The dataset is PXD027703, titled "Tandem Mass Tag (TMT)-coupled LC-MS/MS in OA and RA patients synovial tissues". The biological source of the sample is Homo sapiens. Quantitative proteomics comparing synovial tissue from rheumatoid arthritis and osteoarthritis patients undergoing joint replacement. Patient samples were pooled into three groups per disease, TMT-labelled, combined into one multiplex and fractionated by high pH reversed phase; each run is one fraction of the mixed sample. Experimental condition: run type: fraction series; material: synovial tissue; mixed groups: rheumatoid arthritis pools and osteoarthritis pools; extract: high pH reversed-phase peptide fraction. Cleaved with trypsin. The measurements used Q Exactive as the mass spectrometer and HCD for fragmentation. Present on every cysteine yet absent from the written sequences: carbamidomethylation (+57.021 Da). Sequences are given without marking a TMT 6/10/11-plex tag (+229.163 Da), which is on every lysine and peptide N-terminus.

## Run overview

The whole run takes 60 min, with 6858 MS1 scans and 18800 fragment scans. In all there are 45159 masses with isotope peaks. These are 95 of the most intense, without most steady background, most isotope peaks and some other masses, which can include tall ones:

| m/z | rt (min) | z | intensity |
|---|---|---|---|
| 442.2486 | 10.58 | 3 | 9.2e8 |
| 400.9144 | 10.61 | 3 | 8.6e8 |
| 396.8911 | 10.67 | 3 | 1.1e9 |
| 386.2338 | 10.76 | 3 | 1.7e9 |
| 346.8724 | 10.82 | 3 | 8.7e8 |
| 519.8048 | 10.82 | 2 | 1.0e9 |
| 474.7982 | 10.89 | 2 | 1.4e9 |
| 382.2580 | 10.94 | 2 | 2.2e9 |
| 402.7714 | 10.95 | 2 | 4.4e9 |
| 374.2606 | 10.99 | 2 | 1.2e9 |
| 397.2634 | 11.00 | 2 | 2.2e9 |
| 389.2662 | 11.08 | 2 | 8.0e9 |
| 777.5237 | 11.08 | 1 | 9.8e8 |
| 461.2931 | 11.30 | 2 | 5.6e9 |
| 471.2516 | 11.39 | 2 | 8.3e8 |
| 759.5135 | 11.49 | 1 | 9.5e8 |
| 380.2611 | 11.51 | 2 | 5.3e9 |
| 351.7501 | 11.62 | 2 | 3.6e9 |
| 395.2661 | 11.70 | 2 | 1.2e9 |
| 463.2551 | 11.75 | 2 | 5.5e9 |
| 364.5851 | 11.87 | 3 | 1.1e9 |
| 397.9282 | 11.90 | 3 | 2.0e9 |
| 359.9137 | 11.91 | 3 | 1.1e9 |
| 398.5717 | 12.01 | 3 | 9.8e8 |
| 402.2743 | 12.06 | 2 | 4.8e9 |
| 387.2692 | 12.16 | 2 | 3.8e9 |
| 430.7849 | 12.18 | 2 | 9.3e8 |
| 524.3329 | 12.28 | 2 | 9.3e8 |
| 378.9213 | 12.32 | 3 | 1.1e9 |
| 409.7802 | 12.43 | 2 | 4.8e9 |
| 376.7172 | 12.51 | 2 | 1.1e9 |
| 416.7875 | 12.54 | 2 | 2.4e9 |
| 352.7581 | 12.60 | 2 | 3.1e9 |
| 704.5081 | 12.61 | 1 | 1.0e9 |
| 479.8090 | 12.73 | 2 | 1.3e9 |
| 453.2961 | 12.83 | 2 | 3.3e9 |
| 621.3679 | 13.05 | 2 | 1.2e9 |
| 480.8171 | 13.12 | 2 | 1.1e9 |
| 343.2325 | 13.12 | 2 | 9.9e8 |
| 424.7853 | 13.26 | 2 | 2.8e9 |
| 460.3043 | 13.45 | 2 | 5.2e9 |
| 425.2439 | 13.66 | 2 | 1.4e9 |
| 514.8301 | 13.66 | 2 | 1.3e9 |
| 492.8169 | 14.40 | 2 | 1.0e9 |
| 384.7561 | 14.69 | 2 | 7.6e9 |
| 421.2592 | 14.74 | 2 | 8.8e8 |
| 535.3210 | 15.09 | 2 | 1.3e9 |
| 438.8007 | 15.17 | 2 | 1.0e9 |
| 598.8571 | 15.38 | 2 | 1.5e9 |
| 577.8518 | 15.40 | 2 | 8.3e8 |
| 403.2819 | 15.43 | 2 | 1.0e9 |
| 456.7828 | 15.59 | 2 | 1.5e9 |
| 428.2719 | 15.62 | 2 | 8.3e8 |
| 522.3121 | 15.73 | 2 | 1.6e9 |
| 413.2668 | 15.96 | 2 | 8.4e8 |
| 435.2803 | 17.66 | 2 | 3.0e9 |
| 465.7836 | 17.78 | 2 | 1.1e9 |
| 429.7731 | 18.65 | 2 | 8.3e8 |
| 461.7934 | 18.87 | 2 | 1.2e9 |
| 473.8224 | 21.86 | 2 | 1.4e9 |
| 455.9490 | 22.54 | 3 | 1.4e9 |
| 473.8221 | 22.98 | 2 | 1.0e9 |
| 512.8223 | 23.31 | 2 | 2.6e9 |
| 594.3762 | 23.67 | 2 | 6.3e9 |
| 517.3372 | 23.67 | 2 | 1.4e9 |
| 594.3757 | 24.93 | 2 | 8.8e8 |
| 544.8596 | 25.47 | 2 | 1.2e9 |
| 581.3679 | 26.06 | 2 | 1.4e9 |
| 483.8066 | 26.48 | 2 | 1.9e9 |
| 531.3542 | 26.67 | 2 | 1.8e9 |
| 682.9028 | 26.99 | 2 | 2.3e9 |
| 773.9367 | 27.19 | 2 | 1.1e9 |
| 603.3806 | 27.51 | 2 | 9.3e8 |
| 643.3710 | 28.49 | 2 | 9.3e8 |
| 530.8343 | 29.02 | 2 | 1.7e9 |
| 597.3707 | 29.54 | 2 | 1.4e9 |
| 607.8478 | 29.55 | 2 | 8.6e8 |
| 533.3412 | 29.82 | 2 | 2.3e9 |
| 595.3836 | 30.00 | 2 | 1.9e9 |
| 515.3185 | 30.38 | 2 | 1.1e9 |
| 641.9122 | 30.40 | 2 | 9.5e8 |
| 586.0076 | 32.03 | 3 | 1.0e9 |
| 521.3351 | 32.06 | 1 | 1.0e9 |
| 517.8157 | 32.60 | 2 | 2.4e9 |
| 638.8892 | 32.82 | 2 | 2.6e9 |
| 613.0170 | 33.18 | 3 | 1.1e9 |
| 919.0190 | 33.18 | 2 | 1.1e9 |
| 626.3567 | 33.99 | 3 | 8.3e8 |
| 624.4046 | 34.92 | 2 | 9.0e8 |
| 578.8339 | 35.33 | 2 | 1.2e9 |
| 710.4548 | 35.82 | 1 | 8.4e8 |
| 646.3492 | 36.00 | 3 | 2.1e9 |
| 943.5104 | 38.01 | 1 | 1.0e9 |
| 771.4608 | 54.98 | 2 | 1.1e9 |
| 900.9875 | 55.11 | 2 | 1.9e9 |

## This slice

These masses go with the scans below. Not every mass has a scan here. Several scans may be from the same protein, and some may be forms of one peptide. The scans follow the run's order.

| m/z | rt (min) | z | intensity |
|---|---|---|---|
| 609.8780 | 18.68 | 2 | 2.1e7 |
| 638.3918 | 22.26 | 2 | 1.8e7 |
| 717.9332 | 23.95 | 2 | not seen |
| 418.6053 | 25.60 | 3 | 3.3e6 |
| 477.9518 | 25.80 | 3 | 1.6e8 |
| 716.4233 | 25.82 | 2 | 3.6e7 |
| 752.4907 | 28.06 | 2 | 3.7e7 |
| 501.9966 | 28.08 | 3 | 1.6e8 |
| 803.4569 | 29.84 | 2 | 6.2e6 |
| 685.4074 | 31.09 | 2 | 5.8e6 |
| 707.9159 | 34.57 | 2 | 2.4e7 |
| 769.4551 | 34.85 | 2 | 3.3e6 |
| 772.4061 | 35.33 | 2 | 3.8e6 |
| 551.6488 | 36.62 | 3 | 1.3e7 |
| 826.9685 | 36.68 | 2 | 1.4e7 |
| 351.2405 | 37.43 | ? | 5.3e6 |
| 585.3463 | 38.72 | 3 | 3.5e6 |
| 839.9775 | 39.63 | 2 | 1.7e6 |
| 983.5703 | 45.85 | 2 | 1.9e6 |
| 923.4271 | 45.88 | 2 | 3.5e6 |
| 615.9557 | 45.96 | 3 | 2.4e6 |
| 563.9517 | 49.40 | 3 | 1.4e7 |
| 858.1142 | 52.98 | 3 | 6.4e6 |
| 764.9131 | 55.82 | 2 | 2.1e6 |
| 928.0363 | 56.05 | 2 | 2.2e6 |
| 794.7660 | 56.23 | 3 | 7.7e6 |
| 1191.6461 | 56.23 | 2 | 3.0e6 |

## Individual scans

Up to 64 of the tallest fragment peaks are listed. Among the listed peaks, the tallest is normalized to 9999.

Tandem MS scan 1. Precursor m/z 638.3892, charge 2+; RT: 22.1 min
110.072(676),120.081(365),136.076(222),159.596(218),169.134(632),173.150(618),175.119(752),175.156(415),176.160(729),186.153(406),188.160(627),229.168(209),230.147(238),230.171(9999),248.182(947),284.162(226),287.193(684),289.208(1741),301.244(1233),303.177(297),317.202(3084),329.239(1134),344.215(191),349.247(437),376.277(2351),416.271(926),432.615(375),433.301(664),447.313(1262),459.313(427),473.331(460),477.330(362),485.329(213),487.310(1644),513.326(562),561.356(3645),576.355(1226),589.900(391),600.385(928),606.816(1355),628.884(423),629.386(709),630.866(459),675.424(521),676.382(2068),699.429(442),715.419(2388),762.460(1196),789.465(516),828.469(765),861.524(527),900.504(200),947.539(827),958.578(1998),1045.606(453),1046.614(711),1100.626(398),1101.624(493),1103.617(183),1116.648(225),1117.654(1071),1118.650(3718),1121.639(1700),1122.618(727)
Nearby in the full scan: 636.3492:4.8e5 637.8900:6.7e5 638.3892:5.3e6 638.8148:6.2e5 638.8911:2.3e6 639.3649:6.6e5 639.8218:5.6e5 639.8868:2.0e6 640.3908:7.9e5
What each peak is:
mz,ion
376.277,y1
447.313,y2
576.355,y3
675.424,y4
762.460,y5
861.524,y6
958.578,y7
317.202,b1
513.326,b3
699.429,b5
828.469,b6
289.208,a1
485.329,a3
628.884,precursor-H2O(2+)
284.162,internal PVS
230.171,cleaved tag
629.386,precursor-H2O(2+) isotope
Peptide matches: {"SPVSVEAK as its M+1 isotope": 0.90}
From: Tenascin-X (TNXB, P22105)

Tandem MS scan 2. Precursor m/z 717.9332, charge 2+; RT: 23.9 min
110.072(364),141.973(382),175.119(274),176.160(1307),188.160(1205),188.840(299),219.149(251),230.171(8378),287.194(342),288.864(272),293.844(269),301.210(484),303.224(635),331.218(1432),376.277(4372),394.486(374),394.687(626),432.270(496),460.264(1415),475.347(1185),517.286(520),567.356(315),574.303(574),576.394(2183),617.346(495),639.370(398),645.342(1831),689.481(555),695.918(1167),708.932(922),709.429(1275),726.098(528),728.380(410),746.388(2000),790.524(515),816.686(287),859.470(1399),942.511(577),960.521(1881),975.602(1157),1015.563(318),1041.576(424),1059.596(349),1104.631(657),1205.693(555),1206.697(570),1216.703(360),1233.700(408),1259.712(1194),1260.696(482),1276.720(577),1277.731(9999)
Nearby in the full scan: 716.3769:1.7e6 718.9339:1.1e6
What each peak is:
mz,ion
376.277,y1
475.347,y2
576.394,y3
689.481,y4
790.524,y5
975.602,y8
1104.631,y9
331.218,b1
460.264,b2
517.286,b3
574.303,b4
645.342,b5
746.388,b6
859.470,b7
960.521,b8
1059.596,b9
728.380,b6-H2O
942.511,b8-H2O
1041.576,b9-H2O
303.224,a1
432.270,a2
617.346,a5
708.932,precursor-H2O(2+)
709.429,precursor-NH3(2+)
230.171,cleaved tag
Peptide matches: {"TEGGATLTVK": 0.99}
From: Myosin-2 (MYH2, Q9UKX2)

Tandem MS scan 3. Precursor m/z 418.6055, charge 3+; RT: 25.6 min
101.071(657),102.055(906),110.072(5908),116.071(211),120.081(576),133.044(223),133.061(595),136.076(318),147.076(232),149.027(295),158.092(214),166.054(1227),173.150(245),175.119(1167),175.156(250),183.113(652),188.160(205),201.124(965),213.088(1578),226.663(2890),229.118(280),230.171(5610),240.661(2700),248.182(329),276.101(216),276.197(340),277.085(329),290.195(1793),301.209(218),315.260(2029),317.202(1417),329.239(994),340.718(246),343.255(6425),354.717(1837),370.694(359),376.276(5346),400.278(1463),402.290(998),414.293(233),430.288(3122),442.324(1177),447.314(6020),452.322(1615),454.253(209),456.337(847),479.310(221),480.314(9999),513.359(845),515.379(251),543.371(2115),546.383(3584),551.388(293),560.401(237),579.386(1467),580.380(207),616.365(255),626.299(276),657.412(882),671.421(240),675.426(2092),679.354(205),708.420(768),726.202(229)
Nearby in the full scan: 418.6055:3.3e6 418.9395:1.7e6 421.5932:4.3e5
What each peak is:
mz,ion
376.276,y1
447.314,y2
546.383,y3
675.426,y4
343.255,b1
480.314,b2
240.661,b2(2+)
579.386,b3
290.195,b3(2+)
708.420,b4
354.717,b4(2+)
430.288,y2-NH3
657.412,y4-H2O
315.260,a1
452.322,a2
551.388,a3
201.124,internal VE-CO
229.118,internal VE
102.055,Imm-E
110.072,Imm-H
230.171,cleaved tag
Peptide matches: {"LHVEVAK": 0.99}
From: 17S U2 SnRNP complex component HTATSF1 (HTATSF1, O43719)

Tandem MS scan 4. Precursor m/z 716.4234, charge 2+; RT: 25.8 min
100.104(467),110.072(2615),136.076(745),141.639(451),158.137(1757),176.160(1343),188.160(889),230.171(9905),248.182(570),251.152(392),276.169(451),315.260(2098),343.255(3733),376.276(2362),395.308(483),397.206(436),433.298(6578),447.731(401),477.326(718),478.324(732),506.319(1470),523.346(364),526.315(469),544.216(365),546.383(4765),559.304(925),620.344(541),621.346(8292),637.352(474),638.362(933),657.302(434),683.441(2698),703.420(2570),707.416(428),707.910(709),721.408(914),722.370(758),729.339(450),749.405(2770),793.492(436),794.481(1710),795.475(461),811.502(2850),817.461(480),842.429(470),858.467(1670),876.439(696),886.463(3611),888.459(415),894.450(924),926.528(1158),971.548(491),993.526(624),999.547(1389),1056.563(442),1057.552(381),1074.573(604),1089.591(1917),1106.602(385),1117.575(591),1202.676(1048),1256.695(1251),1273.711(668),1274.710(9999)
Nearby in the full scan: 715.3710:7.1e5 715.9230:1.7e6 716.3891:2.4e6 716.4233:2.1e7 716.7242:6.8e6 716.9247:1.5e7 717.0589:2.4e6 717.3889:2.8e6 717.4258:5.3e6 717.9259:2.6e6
What each peak is:
mz,ion
376.276,y1
433.298,y2
546.383,y3
683.441,y4
811.502,y5
926.528,y6
1089.591,y7
343.255,b1
506.319,b2
621.346,b3
749.405,b4
886.463,b5
999.547,b6
1056.563,b7
794.481,y5-NH3
315.260,a1
478.324,a2
721.408,a4
858.467,a5
971.548,a6
707.416,precursor-H2O(2+)
707.910,precursor-NH3(2+)
251.152,internal HL
544.216,internal YDQH
110.072,Imm-H
136.076,Imm-Y
230.171,cleaved tag
Peptide matches: {"LYDQHLGK": 0.99}
From: Myosin-2 (MYH2, Q9UKX2) (or a close relative)

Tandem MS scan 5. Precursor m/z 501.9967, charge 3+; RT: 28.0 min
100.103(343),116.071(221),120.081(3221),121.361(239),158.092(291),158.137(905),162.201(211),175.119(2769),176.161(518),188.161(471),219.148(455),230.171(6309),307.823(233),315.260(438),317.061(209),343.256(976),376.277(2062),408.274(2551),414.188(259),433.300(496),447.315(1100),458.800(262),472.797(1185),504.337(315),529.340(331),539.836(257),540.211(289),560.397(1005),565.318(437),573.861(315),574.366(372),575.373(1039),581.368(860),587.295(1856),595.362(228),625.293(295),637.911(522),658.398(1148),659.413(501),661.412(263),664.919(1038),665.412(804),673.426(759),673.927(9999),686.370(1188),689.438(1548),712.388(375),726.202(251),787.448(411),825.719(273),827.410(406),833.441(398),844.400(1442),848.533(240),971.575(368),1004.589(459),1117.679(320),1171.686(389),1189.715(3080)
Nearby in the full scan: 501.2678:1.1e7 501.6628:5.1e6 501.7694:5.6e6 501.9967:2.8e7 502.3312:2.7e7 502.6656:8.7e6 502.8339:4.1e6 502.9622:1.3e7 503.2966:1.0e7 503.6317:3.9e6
What each peak is:
mz,ion
376.277,y1
447.315,y2
560.397,y3
689.438,y4
581.368,y6(2+)
343.256,b1
408.274,b3(2+)
472.797,b4(2+)
529.340,b5(2+)
787.448,y5-NH3
315.260,a1
230.171,cleaved tag
Peptide matches: {"IKDELAK": 0.95}
From: Myosin-2 (MYH2, Q9UKX2)

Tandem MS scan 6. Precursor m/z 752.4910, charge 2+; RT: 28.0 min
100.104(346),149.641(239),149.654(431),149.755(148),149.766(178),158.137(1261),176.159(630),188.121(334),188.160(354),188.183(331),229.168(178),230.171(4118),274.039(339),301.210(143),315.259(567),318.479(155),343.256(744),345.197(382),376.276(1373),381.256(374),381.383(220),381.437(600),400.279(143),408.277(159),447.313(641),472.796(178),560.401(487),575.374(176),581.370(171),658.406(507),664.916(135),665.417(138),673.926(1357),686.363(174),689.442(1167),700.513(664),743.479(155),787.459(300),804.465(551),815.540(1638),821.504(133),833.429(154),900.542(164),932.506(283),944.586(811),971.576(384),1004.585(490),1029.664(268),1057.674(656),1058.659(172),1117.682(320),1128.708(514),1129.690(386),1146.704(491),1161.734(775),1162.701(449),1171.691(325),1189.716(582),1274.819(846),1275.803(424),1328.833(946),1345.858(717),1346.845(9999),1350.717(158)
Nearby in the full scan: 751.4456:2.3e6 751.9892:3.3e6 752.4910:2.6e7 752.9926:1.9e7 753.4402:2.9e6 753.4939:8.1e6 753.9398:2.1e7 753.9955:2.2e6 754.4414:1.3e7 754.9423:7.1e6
The same neutral mass as scan 5, in a different charge state and at about the same time. Shared peaks include scan 5's b1, b4(2+), y1, y2, y3, y4 and y6(2+).
What each peak is:
mz,ion
376.276,y1
447.313,y2
560.401,y3
689.442,y4
804.465,y5
1161.734,y6
581.370,y6(2+)
343.256,b1
700.513,b2
815.540,b3
944.586,b4
472.796,b4(2+)
1057.674,b5
1128.708,b6
315.259,a1
743.479,precursor-H2O(2+)
230.171,cleaved tag
Peptide matches: {"IKDELAK": 0.99}
From: Myosin-2 (MYH2, Q9UKX2)

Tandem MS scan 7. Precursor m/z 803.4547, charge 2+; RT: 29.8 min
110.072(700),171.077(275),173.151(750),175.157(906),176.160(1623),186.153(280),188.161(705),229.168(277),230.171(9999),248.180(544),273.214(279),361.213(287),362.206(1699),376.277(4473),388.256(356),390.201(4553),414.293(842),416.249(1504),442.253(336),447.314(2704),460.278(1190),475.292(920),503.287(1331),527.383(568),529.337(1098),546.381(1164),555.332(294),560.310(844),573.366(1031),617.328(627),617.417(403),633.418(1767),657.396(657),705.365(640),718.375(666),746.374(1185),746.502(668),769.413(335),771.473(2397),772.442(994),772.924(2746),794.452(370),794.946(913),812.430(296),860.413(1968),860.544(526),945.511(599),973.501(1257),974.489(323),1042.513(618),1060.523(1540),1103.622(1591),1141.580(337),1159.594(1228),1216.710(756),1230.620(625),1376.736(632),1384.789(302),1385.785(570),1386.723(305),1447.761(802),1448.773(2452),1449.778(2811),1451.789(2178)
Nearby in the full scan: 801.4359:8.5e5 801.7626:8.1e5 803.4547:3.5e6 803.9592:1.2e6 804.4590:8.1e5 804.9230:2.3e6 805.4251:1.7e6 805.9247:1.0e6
What each peak is:
mz,ion
376.277,y1
447.314,y2
546.381,y3
633.418,y4
746.502,y5
860.544,y6
1103.622,y9
1216.710,y10
390.201,b1
503.287,b2
560.310,b3
617.328,b4
746.374,b5
860.413,b6
973.501,b7
1060.523,b8
1159.594,b9
1230.620,b10
1042.513,b8-H2O
1141.580,b9-H2O
362.206,a1
475.292,a2
718.375,a5
945.511,a7
794.452,precursor-H2O(2+)
794.946,precursor-NH3(2+)
230.171,cleaved tag
Peptide matches: {"CIGGENLSVAK": 0.99}
From: 26S proteasome non-ATPase regulatory subunit 5 (PSMD5, Q16401)

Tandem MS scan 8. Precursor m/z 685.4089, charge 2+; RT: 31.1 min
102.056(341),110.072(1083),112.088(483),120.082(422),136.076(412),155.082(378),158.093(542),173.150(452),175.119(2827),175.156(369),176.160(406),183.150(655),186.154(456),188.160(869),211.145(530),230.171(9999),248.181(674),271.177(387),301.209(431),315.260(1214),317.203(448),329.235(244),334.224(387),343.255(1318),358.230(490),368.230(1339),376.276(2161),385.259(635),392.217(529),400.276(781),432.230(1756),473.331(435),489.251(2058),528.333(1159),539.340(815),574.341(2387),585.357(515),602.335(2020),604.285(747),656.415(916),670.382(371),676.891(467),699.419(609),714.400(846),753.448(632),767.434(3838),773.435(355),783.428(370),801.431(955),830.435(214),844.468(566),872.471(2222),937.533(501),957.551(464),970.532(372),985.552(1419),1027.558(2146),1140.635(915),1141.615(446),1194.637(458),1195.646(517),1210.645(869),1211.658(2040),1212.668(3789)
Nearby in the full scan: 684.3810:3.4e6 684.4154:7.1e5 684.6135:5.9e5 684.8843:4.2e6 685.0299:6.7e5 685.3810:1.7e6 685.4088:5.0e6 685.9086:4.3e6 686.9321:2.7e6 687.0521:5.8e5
What each peak is:
mz,ion
175.119,y1
385.259,y3
656.415,y6
970.532,y9
1027.558,y10
343.255,b1
400.276,b2
585.357,b4
714.400,b5
801.431,b6
872.471,b7
985.552,b8
158.093,y1-NH3
271.177,y2-NH3
368.230,y3-NH3
783.428,b6-H2O
315.260,a1
773.435,a6
676.891,precursor-NH3(2+)
102.056,Imm-E
112.088,Imm-R-NH3
230.171,cleaved tag
Peptide matches: {"IGGQESALPLR": 0.99}
From: 2-oxoglutarate dehydrogenase complex component E1 (OGDH, Q02218)

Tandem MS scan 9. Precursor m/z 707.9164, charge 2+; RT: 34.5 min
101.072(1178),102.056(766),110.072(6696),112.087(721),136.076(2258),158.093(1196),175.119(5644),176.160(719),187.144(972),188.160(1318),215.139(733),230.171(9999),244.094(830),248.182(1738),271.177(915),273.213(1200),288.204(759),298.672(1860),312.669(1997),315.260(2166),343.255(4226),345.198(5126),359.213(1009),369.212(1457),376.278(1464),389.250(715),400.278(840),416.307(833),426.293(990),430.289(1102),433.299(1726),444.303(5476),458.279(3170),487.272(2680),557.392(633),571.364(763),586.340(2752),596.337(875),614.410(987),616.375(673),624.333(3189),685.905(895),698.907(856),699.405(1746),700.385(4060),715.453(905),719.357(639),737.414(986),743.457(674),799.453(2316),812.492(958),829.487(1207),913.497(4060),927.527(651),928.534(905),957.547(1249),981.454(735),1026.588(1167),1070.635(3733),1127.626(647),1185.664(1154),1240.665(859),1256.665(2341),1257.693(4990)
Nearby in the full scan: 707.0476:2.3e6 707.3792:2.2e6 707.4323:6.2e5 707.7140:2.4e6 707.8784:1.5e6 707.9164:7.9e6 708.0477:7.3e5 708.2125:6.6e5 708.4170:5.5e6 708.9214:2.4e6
What each peak is:
mz,ion
175.119,y1
288.204,y2
389.250,y3
616.375,y5
715.453,y6
829.487,y7
957.547,y8
1070.635,y9
345.198,b1
458.279,b2
586.340,b3
700.385,b4
799.453,b5
913.497,b6
1026.588,b7
1127.626,b8
158.093,y1-NH3
271.177,y2-NH3
430.289,a2
698.907,precursor-H2O(2+)
699.405,precursor-NH3(2+)
101.072,Imm-Q
112.087,Imm-R-NH3
230.171,cleaved tag
Peptide matches: {"DLQNVNITLR": 0.99}
From: Prohibitin 1 (PHB1, P35232)

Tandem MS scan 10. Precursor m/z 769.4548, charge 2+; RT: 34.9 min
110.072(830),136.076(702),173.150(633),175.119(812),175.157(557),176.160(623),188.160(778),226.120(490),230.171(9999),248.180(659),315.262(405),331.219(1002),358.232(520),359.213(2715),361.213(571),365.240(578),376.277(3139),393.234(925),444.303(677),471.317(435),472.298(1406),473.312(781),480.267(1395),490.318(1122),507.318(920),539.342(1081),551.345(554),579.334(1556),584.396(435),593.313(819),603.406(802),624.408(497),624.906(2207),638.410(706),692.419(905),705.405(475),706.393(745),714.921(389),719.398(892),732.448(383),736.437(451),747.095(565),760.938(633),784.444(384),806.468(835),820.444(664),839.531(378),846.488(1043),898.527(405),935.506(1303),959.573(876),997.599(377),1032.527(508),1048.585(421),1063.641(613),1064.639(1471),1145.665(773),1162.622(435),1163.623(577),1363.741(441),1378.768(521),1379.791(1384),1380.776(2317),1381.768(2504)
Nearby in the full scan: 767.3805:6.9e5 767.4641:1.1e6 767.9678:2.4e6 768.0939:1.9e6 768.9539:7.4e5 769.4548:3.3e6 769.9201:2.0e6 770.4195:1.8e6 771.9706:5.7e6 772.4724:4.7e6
What each peak is:
mz,ion
376.277,y1
490.318,y2
603.406,y3
732.448,y4
846.488,y5
959.573,y6
1145.665,y8
393.234,b1
480.267,b2
579.334,b3
692.419,b4
806.468,b5
935.506,b6
1048.585,b7
1162.622,b8
365.240,a1
551.345,a3
760.938,precursor-NH3(2+)
136.076,Imm-Y
230.171,cleaved tag
1163.623,b8 isotope
Peptide matches: {"YSVINEINK": 0.99}
From: E3 ubiquitin-protein ligase RNF213 (RNF213, Q63HN8)

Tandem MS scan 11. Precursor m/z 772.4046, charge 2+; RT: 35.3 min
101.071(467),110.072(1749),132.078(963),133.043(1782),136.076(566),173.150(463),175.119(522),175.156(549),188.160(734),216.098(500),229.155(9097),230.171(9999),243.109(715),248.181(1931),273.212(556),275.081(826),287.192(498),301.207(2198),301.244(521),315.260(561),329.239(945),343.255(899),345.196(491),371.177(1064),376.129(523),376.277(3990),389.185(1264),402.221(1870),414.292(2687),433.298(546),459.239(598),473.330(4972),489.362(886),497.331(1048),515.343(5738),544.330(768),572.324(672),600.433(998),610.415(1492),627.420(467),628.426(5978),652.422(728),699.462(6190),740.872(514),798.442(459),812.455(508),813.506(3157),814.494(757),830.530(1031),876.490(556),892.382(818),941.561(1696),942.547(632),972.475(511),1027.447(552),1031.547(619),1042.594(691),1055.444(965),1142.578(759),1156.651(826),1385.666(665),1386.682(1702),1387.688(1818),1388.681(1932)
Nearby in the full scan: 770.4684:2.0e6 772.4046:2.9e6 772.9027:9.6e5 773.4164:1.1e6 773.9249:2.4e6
What each peak is:
mz,ion
376.277,y1
489.362,y2
652.422,y3
812.455,y4
972.475,y5
1142.578,y7
287.192,b1
402.221,b2
459.239,b3
572.324,b4
892.382,b6
1055.444,b7
544.330,a4
1027.447,a7
133.043,Imm-C(cam)
136.076,Imm-Y
230.171,cleaved tag
Peptide matches: {"GDGLCCYLK": 0.90}
From: 17S U2 SnRNP complex component HTATSF1 (HTATSF1, O43719)

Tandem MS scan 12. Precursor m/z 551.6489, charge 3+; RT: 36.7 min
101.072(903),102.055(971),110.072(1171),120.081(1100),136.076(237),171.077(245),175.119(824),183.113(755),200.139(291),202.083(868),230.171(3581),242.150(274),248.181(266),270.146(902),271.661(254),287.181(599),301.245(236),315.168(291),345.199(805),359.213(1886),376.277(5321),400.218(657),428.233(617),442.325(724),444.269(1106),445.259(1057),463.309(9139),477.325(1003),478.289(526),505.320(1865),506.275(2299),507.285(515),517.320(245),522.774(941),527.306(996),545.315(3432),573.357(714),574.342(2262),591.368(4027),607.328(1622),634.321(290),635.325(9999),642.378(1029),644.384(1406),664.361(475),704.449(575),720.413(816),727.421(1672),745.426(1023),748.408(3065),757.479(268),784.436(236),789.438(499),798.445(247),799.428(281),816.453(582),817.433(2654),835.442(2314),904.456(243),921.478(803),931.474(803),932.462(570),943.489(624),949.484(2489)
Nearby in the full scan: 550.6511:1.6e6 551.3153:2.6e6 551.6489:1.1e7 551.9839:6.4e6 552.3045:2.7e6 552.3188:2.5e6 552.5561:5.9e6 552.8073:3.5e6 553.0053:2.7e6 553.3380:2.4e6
What each peak is:
mz,ion
376.277,y1
463.309,y2
591.368,y3
704.449,y4
359.213,b1
635.325,b3
748.408,b4
835.442,b5
949.484,b6
573.357,y3-H2O
574.342,y3-NH3
287.181,y3-H2O(2+)
817.433,b5-H2O
931.474,b6-H2O
932.462,b6-NH3
478.289,a2
607.328,a3
720.413,a4
202.083,internal SN
242.150,internal LQ
315.168,internal ISN
101.072,Imm-Q
102.055,Imm-E
120.081,Imm-F
230.171,cleaved tag
Peptide matches: {"EFEISNLQSK": 0.99}
From: Myosin-2 (MYH2, Q9UKX2)

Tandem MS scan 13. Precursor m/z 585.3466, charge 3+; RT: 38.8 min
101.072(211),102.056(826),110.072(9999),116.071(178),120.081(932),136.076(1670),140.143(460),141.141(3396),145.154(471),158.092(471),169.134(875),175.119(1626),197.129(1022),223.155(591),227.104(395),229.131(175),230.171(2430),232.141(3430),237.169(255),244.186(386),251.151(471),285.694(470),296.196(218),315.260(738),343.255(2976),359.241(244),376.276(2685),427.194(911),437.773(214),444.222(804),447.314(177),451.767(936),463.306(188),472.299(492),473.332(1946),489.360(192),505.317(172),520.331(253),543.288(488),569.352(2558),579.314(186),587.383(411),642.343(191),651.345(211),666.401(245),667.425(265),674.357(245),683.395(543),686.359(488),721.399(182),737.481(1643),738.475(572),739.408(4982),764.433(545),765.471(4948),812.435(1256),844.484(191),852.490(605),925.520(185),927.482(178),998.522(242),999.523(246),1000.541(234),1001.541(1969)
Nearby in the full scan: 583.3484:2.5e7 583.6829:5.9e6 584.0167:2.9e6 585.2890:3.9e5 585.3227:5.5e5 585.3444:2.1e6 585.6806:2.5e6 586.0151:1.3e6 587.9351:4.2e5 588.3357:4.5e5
What each peak is:
mz,ion
175.119,y1
232.141,y2
444.222,y4
543.288,y5
739.408,y7
852.490,y8
343.255,b1
569.352,b3
666.401,b4
765.471,b5
451.767,b6(2+)
158.092,y1-NH3
427.194,y4-NH3
721.399,y7-H2O
315.260,a1
737.481,a5
169.134,internal PV-CO
197.129,internal PV
223.155,internal HL-CO
227.104,internal PE
251.151,internal HL
296.196,internal PVV
102.056,Imm-E
110.072,Imm-H
230.171,cleaved tag
Peptide matches: {"IPEPVHLPVVPDGR": 0.99}
From: ABI gene family member 3 (ABI3, Q9P2A4)

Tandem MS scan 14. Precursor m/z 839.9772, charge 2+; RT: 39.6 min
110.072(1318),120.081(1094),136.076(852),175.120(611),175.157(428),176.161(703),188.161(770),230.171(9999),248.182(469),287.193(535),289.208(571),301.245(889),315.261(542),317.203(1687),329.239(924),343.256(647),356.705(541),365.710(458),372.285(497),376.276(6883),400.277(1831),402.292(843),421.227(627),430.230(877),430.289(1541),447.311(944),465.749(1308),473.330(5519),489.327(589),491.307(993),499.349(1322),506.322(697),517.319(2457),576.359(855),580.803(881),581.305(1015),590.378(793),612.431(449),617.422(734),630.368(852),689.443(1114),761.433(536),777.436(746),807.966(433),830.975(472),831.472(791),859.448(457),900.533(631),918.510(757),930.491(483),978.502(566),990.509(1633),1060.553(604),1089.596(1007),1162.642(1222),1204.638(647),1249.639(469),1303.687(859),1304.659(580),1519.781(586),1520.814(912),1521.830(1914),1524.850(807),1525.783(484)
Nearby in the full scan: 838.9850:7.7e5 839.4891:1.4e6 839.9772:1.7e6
What each peak is:
mz,ion
376.276,y1
491.307,y2
590.378,y3
689.443,y4
918.510,y6
1162.642,y8
1249.639,y9
317.203,b1
430.289,b2
517.319,b3
761.433,b5
990.509,b7
1089.596,b8
1303.687,b10
289.208,a1
402.292,a2
489.327,a3
830.975,precursor-H2O(2+)
831.472,precursor-NH3(2+)
120.081,Imm-F
230.171,cleaved tag
Peptide matches: {"SLSPFNDVVDK": 0.99}
From: E3 ubiquitin-protein ligase RNF213 (RNF213, Q63HN8)

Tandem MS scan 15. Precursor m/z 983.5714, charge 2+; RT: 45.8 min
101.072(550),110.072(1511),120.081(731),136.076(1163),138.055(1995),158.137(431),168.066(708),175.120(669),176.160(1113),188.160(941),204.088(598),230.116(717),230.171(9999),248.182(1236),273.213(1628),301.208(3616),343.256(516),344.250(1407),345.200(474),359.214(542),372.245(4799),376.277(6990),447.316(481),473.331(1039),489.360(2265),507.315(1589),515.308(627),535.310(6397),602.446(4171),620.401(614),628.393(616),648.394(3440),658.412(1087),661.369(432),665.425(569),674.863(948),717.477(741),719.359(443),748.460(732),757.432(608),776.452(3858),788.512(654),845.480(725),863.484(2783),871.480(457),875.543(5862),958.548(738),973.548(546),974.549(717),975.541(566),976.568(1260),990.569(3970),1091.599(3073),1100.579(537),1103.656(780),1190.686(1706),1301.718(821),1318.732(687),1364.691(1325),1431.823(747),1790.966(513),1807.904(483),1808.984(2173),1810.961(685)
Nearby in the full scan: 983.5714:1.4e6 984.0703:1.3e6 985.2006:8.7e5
What each peak is:
mz,ion
376.277,y1
489.360,y2
602.446,y3
717.477,y4
788.512,y5
875.543,y6
990.569,y7
1103.656,y8
1190.686,y9
1431.823,y11
301.208,b1
372.245,b2
535.310,b3
648.394,b4
776.452,b5
863.484,b6
976.568,b7
1091.599,b8
1364.691,b11
973.548,y7-NH3
1301.718,y10-NH3
845.480,b6-H2O
273.213,a1
344.250,a2
507.315,a3
620.401,a4
748.460,a5
101.072,Imm-Q
136.076,Imm-Y
230.171,cleaved tag
Peptide matches: {"AAYLQSLN(+0.98)SADLLK": 0.99}
From: Myosin-2 (MYH2, Q9UKX2) (or a close relative)

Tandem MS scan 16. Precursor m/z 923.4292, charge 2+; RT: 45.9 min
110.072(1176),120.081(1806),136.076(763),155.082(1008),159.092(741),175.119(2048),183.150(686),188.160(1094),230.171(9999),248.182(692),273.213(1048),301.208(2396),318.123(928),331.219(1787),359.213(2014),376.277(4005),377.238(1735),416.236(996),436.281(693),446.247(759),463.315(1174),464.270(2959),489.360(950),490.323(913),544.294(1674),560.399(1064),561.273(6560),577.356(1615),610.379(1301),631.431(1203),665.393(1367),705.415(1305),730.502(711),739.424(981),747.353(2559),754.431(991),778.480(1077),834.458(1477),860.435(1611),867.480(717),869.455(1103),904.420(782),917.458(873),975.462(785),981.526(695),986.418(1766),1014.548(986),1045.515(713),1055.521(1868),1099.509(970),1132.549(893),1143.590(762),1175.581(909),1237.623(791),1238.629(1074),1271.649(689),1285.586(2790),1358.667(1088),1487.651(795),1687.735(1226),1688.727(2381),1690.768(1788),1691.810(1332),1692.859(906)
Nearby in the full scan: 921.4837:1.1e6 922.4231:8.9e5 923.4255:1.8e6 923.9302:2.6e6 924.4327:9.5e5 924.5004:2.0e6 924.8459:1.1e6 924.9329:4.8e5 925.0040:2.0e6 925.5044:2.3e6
What each peak is:
mz,ion
175.119,y1
986.418,y8
1099.509,y9
1285.586,y10
1487.651,y12
359.213,b1
446.247,b2
561.273,b3
747.353,b4
860.435,b5
917.458,b6
1045.515,b7
1132.549,b8
318.123,y2-NH3
331.219,a1
120.081,Imm-F
159.092,Imm-W
230.171,cleaved tag
Peptide matches: {"ESDWLGQSMFTCR": 0.99}
From: Immunoglobulin heavy constant mu (IGHM, P01871)

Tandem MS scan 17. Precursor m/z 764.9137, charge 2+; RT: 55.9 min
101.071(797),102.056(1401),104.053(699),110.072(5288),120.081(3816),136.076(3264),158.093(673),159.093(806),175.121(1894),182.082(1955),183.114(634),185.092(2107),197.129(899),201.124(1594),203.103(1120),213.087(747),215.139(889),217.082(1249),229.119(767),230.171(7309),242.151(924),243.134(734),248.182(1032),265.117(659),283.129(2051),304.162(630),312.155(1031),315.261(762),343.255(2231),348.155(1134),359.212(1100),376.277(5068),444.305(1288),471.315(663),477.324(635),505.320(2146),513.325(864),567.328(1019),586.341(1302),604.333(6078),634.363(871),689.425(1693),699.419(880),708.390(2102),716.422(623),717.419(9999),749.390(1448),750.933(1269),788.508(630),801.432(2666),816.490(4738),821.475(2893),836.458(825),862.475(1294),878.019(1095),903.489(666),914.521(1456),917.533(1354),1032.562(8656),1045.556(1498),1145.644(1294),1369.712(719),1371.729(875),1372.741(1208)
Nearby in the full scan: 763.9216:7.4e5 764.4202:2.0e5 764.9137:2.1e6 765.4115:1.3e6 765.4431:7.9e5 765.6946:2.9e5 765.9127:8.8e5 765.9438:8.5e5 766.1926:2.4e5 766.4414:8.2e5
What each peak is:
mz,ion
182.082,y1
283.129,y2
343.255,b1
444.305,b2
604.333,b3
717.419,b4
816.490,b5
917.533,b6
1032.562,b7
1145.644,b8
265.117,y2-H2O
315.261,a1
689.425,a4
136.076,Imm-Y
230.171,cleaved tag
Peptide matches: {"LTCLVTDLTTY": 0.99}
From: Immunoglobulin heavy constant mu (IGHM, P01871) (or a close relative)

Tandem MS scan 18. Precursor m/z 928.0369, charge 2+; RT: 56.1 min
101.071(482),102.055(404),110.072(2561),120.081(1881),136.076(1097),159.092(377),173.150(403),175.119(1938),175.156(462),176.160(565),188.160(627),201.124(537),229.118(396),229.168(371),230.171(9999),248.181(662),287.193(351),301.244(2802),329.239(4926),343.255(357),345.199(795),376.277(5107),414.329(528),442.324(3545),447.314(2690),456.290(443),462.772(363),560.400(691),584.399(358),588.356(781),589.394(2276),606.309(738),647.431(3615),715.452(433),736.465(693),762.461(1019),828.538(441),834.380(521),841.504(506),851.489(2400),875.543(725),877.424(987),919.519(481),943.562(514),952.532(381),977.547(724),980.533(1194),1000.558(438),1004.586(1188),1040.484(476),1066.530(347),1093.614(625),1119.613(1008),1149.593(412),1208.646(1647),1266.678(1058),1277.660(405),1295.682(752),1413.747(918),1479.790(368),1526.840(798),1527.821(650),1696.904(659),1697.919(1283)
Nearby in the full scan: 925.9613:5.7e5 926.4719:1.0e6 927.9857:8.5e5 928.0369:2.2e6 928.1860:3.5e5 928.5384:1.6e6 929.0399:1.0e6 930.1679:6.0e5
What each peak is:
mz,ion
376.277,y1
447.314,y2
560.400,y3
647.431,y4
762.461,y5
875.543,y6
1004.586,y7
1119.613,y8
1266.678,y9
1413.747,y10
1526.840,y11
329.239,b1
442.324,b2
589.394,b3
736.465,b4
851.489,b5
980.533,b6
1093.614,b7
1208.646,b8
1295.682,b9
1479.790,b11
1277.660,b9-H2O
301.244,a1
414.329,a2
952.532,a6
919.519,precursor-NH3(2+)
201.124,internal SI
229.118,internal LD
102.055,Imm-E
120.081,Imm-F
230.171,cleaved tag
Peptide matches: {"VLFFDELDSIAK": 0.99}
From: Transitional endoplasmic reticulum ATPase (VCP, P55072)

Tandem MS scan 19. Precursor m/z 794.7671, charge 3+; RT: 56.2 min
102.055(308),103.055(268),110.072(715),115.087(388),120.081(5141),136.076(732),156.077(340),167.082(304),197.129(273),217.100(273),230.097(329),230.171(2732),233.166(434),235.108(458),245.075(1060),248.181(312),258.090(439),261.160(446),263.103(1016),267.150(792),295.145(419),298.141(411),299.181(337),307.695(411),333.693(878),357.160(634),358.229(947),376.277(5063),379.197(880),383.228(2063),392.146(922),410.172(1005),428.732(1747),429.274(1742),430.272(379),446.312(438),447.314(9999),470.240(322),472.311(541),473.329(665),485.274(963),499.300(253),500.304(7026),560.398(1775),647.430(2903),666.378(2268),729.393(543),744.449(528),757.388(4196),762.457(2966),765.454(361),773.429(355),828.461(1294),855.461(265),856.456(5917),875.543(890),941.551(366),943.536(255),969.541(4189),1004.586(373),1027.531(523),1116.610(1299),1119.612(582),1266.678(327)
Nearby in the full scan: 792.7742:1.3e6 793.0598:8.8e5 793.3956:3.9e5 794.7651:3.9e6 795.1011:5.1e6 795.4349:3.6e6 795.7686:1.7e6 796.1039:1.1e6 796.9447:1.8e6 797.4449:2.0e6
Compared with scan 18, the neutral mass is about 527.22 Da heavier. Recurring here: that scan's y2, y3, y4, y5, y6, y7, y8 and y9. Moved by the same mass: scan 18's b1 to 856.456 (b6 here), b2 to 969.541 (b7 here), b3 to 1116.610 (b8 here).
What each peak is:
mz,ion
376.277,y1
447.314,y2
560.398,y3
647.430,y4
762.457,y5
875.543,y6
1004.586,y7
1119.612,y8
1266.678,y9
358.229,b1
500.304,b3
757.388,b5
856.456,b6
969.541,b7
1116.610,b8
744.449,y5-H2O
472.311,a3
729.393,a5
828.461,a6
941.551,a7
230.097,internal PC-CO
233.166,internal LF-CO
235.108,internal FD-CO
245.075,internal DE
258.090,internal PC
261.160,internal LF
263.103,internal FD
267.150,internal FF-CO
295.145,internal FF
357.160,internal PCV
392.146,internal FDE
410.172,internal FFD
102.055,Imm-E
120.081,Imm-F
230.171,cleaved tag
Peptide matches: {"QAAPCVLFFDELDSIAK": 0.99}
From: Transitional endoplasmic reticulum ATPase (VCP, P55072)

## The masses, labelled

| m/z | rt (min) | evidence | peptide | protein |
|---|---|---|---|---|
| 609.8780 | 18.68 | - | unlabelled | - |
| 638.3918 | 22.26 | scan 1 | SPVSVEAK as its M+1 isotope | TNXB |
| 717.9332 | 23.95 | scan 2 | TEGGATLTVK | MYH2 |
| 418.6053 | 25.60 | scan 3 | LHVEVAK | HTATSF1 |
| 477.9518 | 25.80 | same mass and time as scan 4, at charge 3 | LYDQHLGK | MYH2 (or a close relative) |
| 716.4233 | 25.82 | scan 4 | LYDQHLGK | MYH2 (or a close relative) |
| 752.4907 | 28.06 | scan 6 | IKDELAK | MYH2 |
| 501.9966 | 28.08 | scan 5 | IKDELAK | MYH2 |
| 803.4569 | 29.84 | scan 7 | CIGGENLSVAK | PSMD5 |
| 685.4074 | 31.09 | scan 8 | IGGQESALPLR | OGDH |
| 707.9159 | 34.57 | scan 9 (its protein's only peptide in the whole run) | DLQNVNITLR | PHB1 (rests on one peptide) |
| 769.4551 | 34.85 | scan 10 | YSVINEINK | RNF213 |
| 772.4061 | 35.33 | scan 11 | GDGLCCYLK | HTATSF1 |
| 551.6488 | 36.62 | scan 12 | EFEISNLQSK | MYH2 |
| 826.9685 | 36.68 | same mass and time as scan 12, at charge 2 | EFEISNLQSK | MYH2 |
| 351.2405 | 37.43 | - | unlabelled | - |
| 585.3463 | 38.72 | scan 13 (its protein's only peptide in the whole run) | IPEPVHLPVVPDGR | ABI3 (rests on one peptide) |
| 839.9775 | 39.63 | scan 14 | SLSPFNDVVDK | RNF213 |
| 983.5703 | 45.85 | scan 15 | AAYLQSLN(+0.98)SADLLK | MYH2 (or a close relative) |
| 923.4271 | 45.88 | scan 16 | ESDWLGQSMFTCR | IGHM |
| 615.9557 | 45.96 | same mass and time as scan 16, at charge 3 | ESDWLGQSMFTCR | IGHM |
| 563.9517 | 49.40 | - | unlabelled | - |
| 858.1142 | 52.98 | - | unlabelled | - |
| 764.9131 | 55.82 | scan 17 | LTCLVTDLTTY | IGHM (or a close relative) |
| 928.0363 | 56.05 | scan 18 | VLFFDELDSIAK | VCP |
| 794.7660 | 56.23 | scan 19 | QAAPCVLFFDELDSIAK | VCP |
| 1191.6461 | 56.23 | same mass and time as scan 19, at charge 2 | QAAPCVLFFDELDSIAK | VCP |

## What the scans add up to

- Scans 2, 4, 5, 6, 12 and 15: 5 peptides of Myosin-2 (MYH2, Q9UKX2). These scans cover residues 64-73, 387-400, 555-562, 865-871 and 1090-1099 of its 1941 residues. 2 of the peptides could also come from a close relative.
- Scans 3 and 11: 2 peptides of 17S U2 SnRNP complex component HTATSF1 (HTATSF1, O43719). These scans cover residues 182-190 and 211-217 of its 755 residues.
- Scans 10 and 14: 2 peptides of E3 ubiquitin-protein ligase RNF213 (RNF213, Q63HN8). These scans cover residues 3396-3404 and 4116-4126 of its 5207 residues.
- Scans 16 and 17: 2 peptides of Immunoglobulin heavy constant mu (IGHM, P01871). These scans cover residues 186-198 and 242-252 of its 474 residues. 1 of the peptides could also come from a close relative.
- Scans 18 and 19: 2 peptides of Transitional endoplasmic reticulum ATPase (VCP, P55072). These scans cover residues 568-584 of its 806 residues.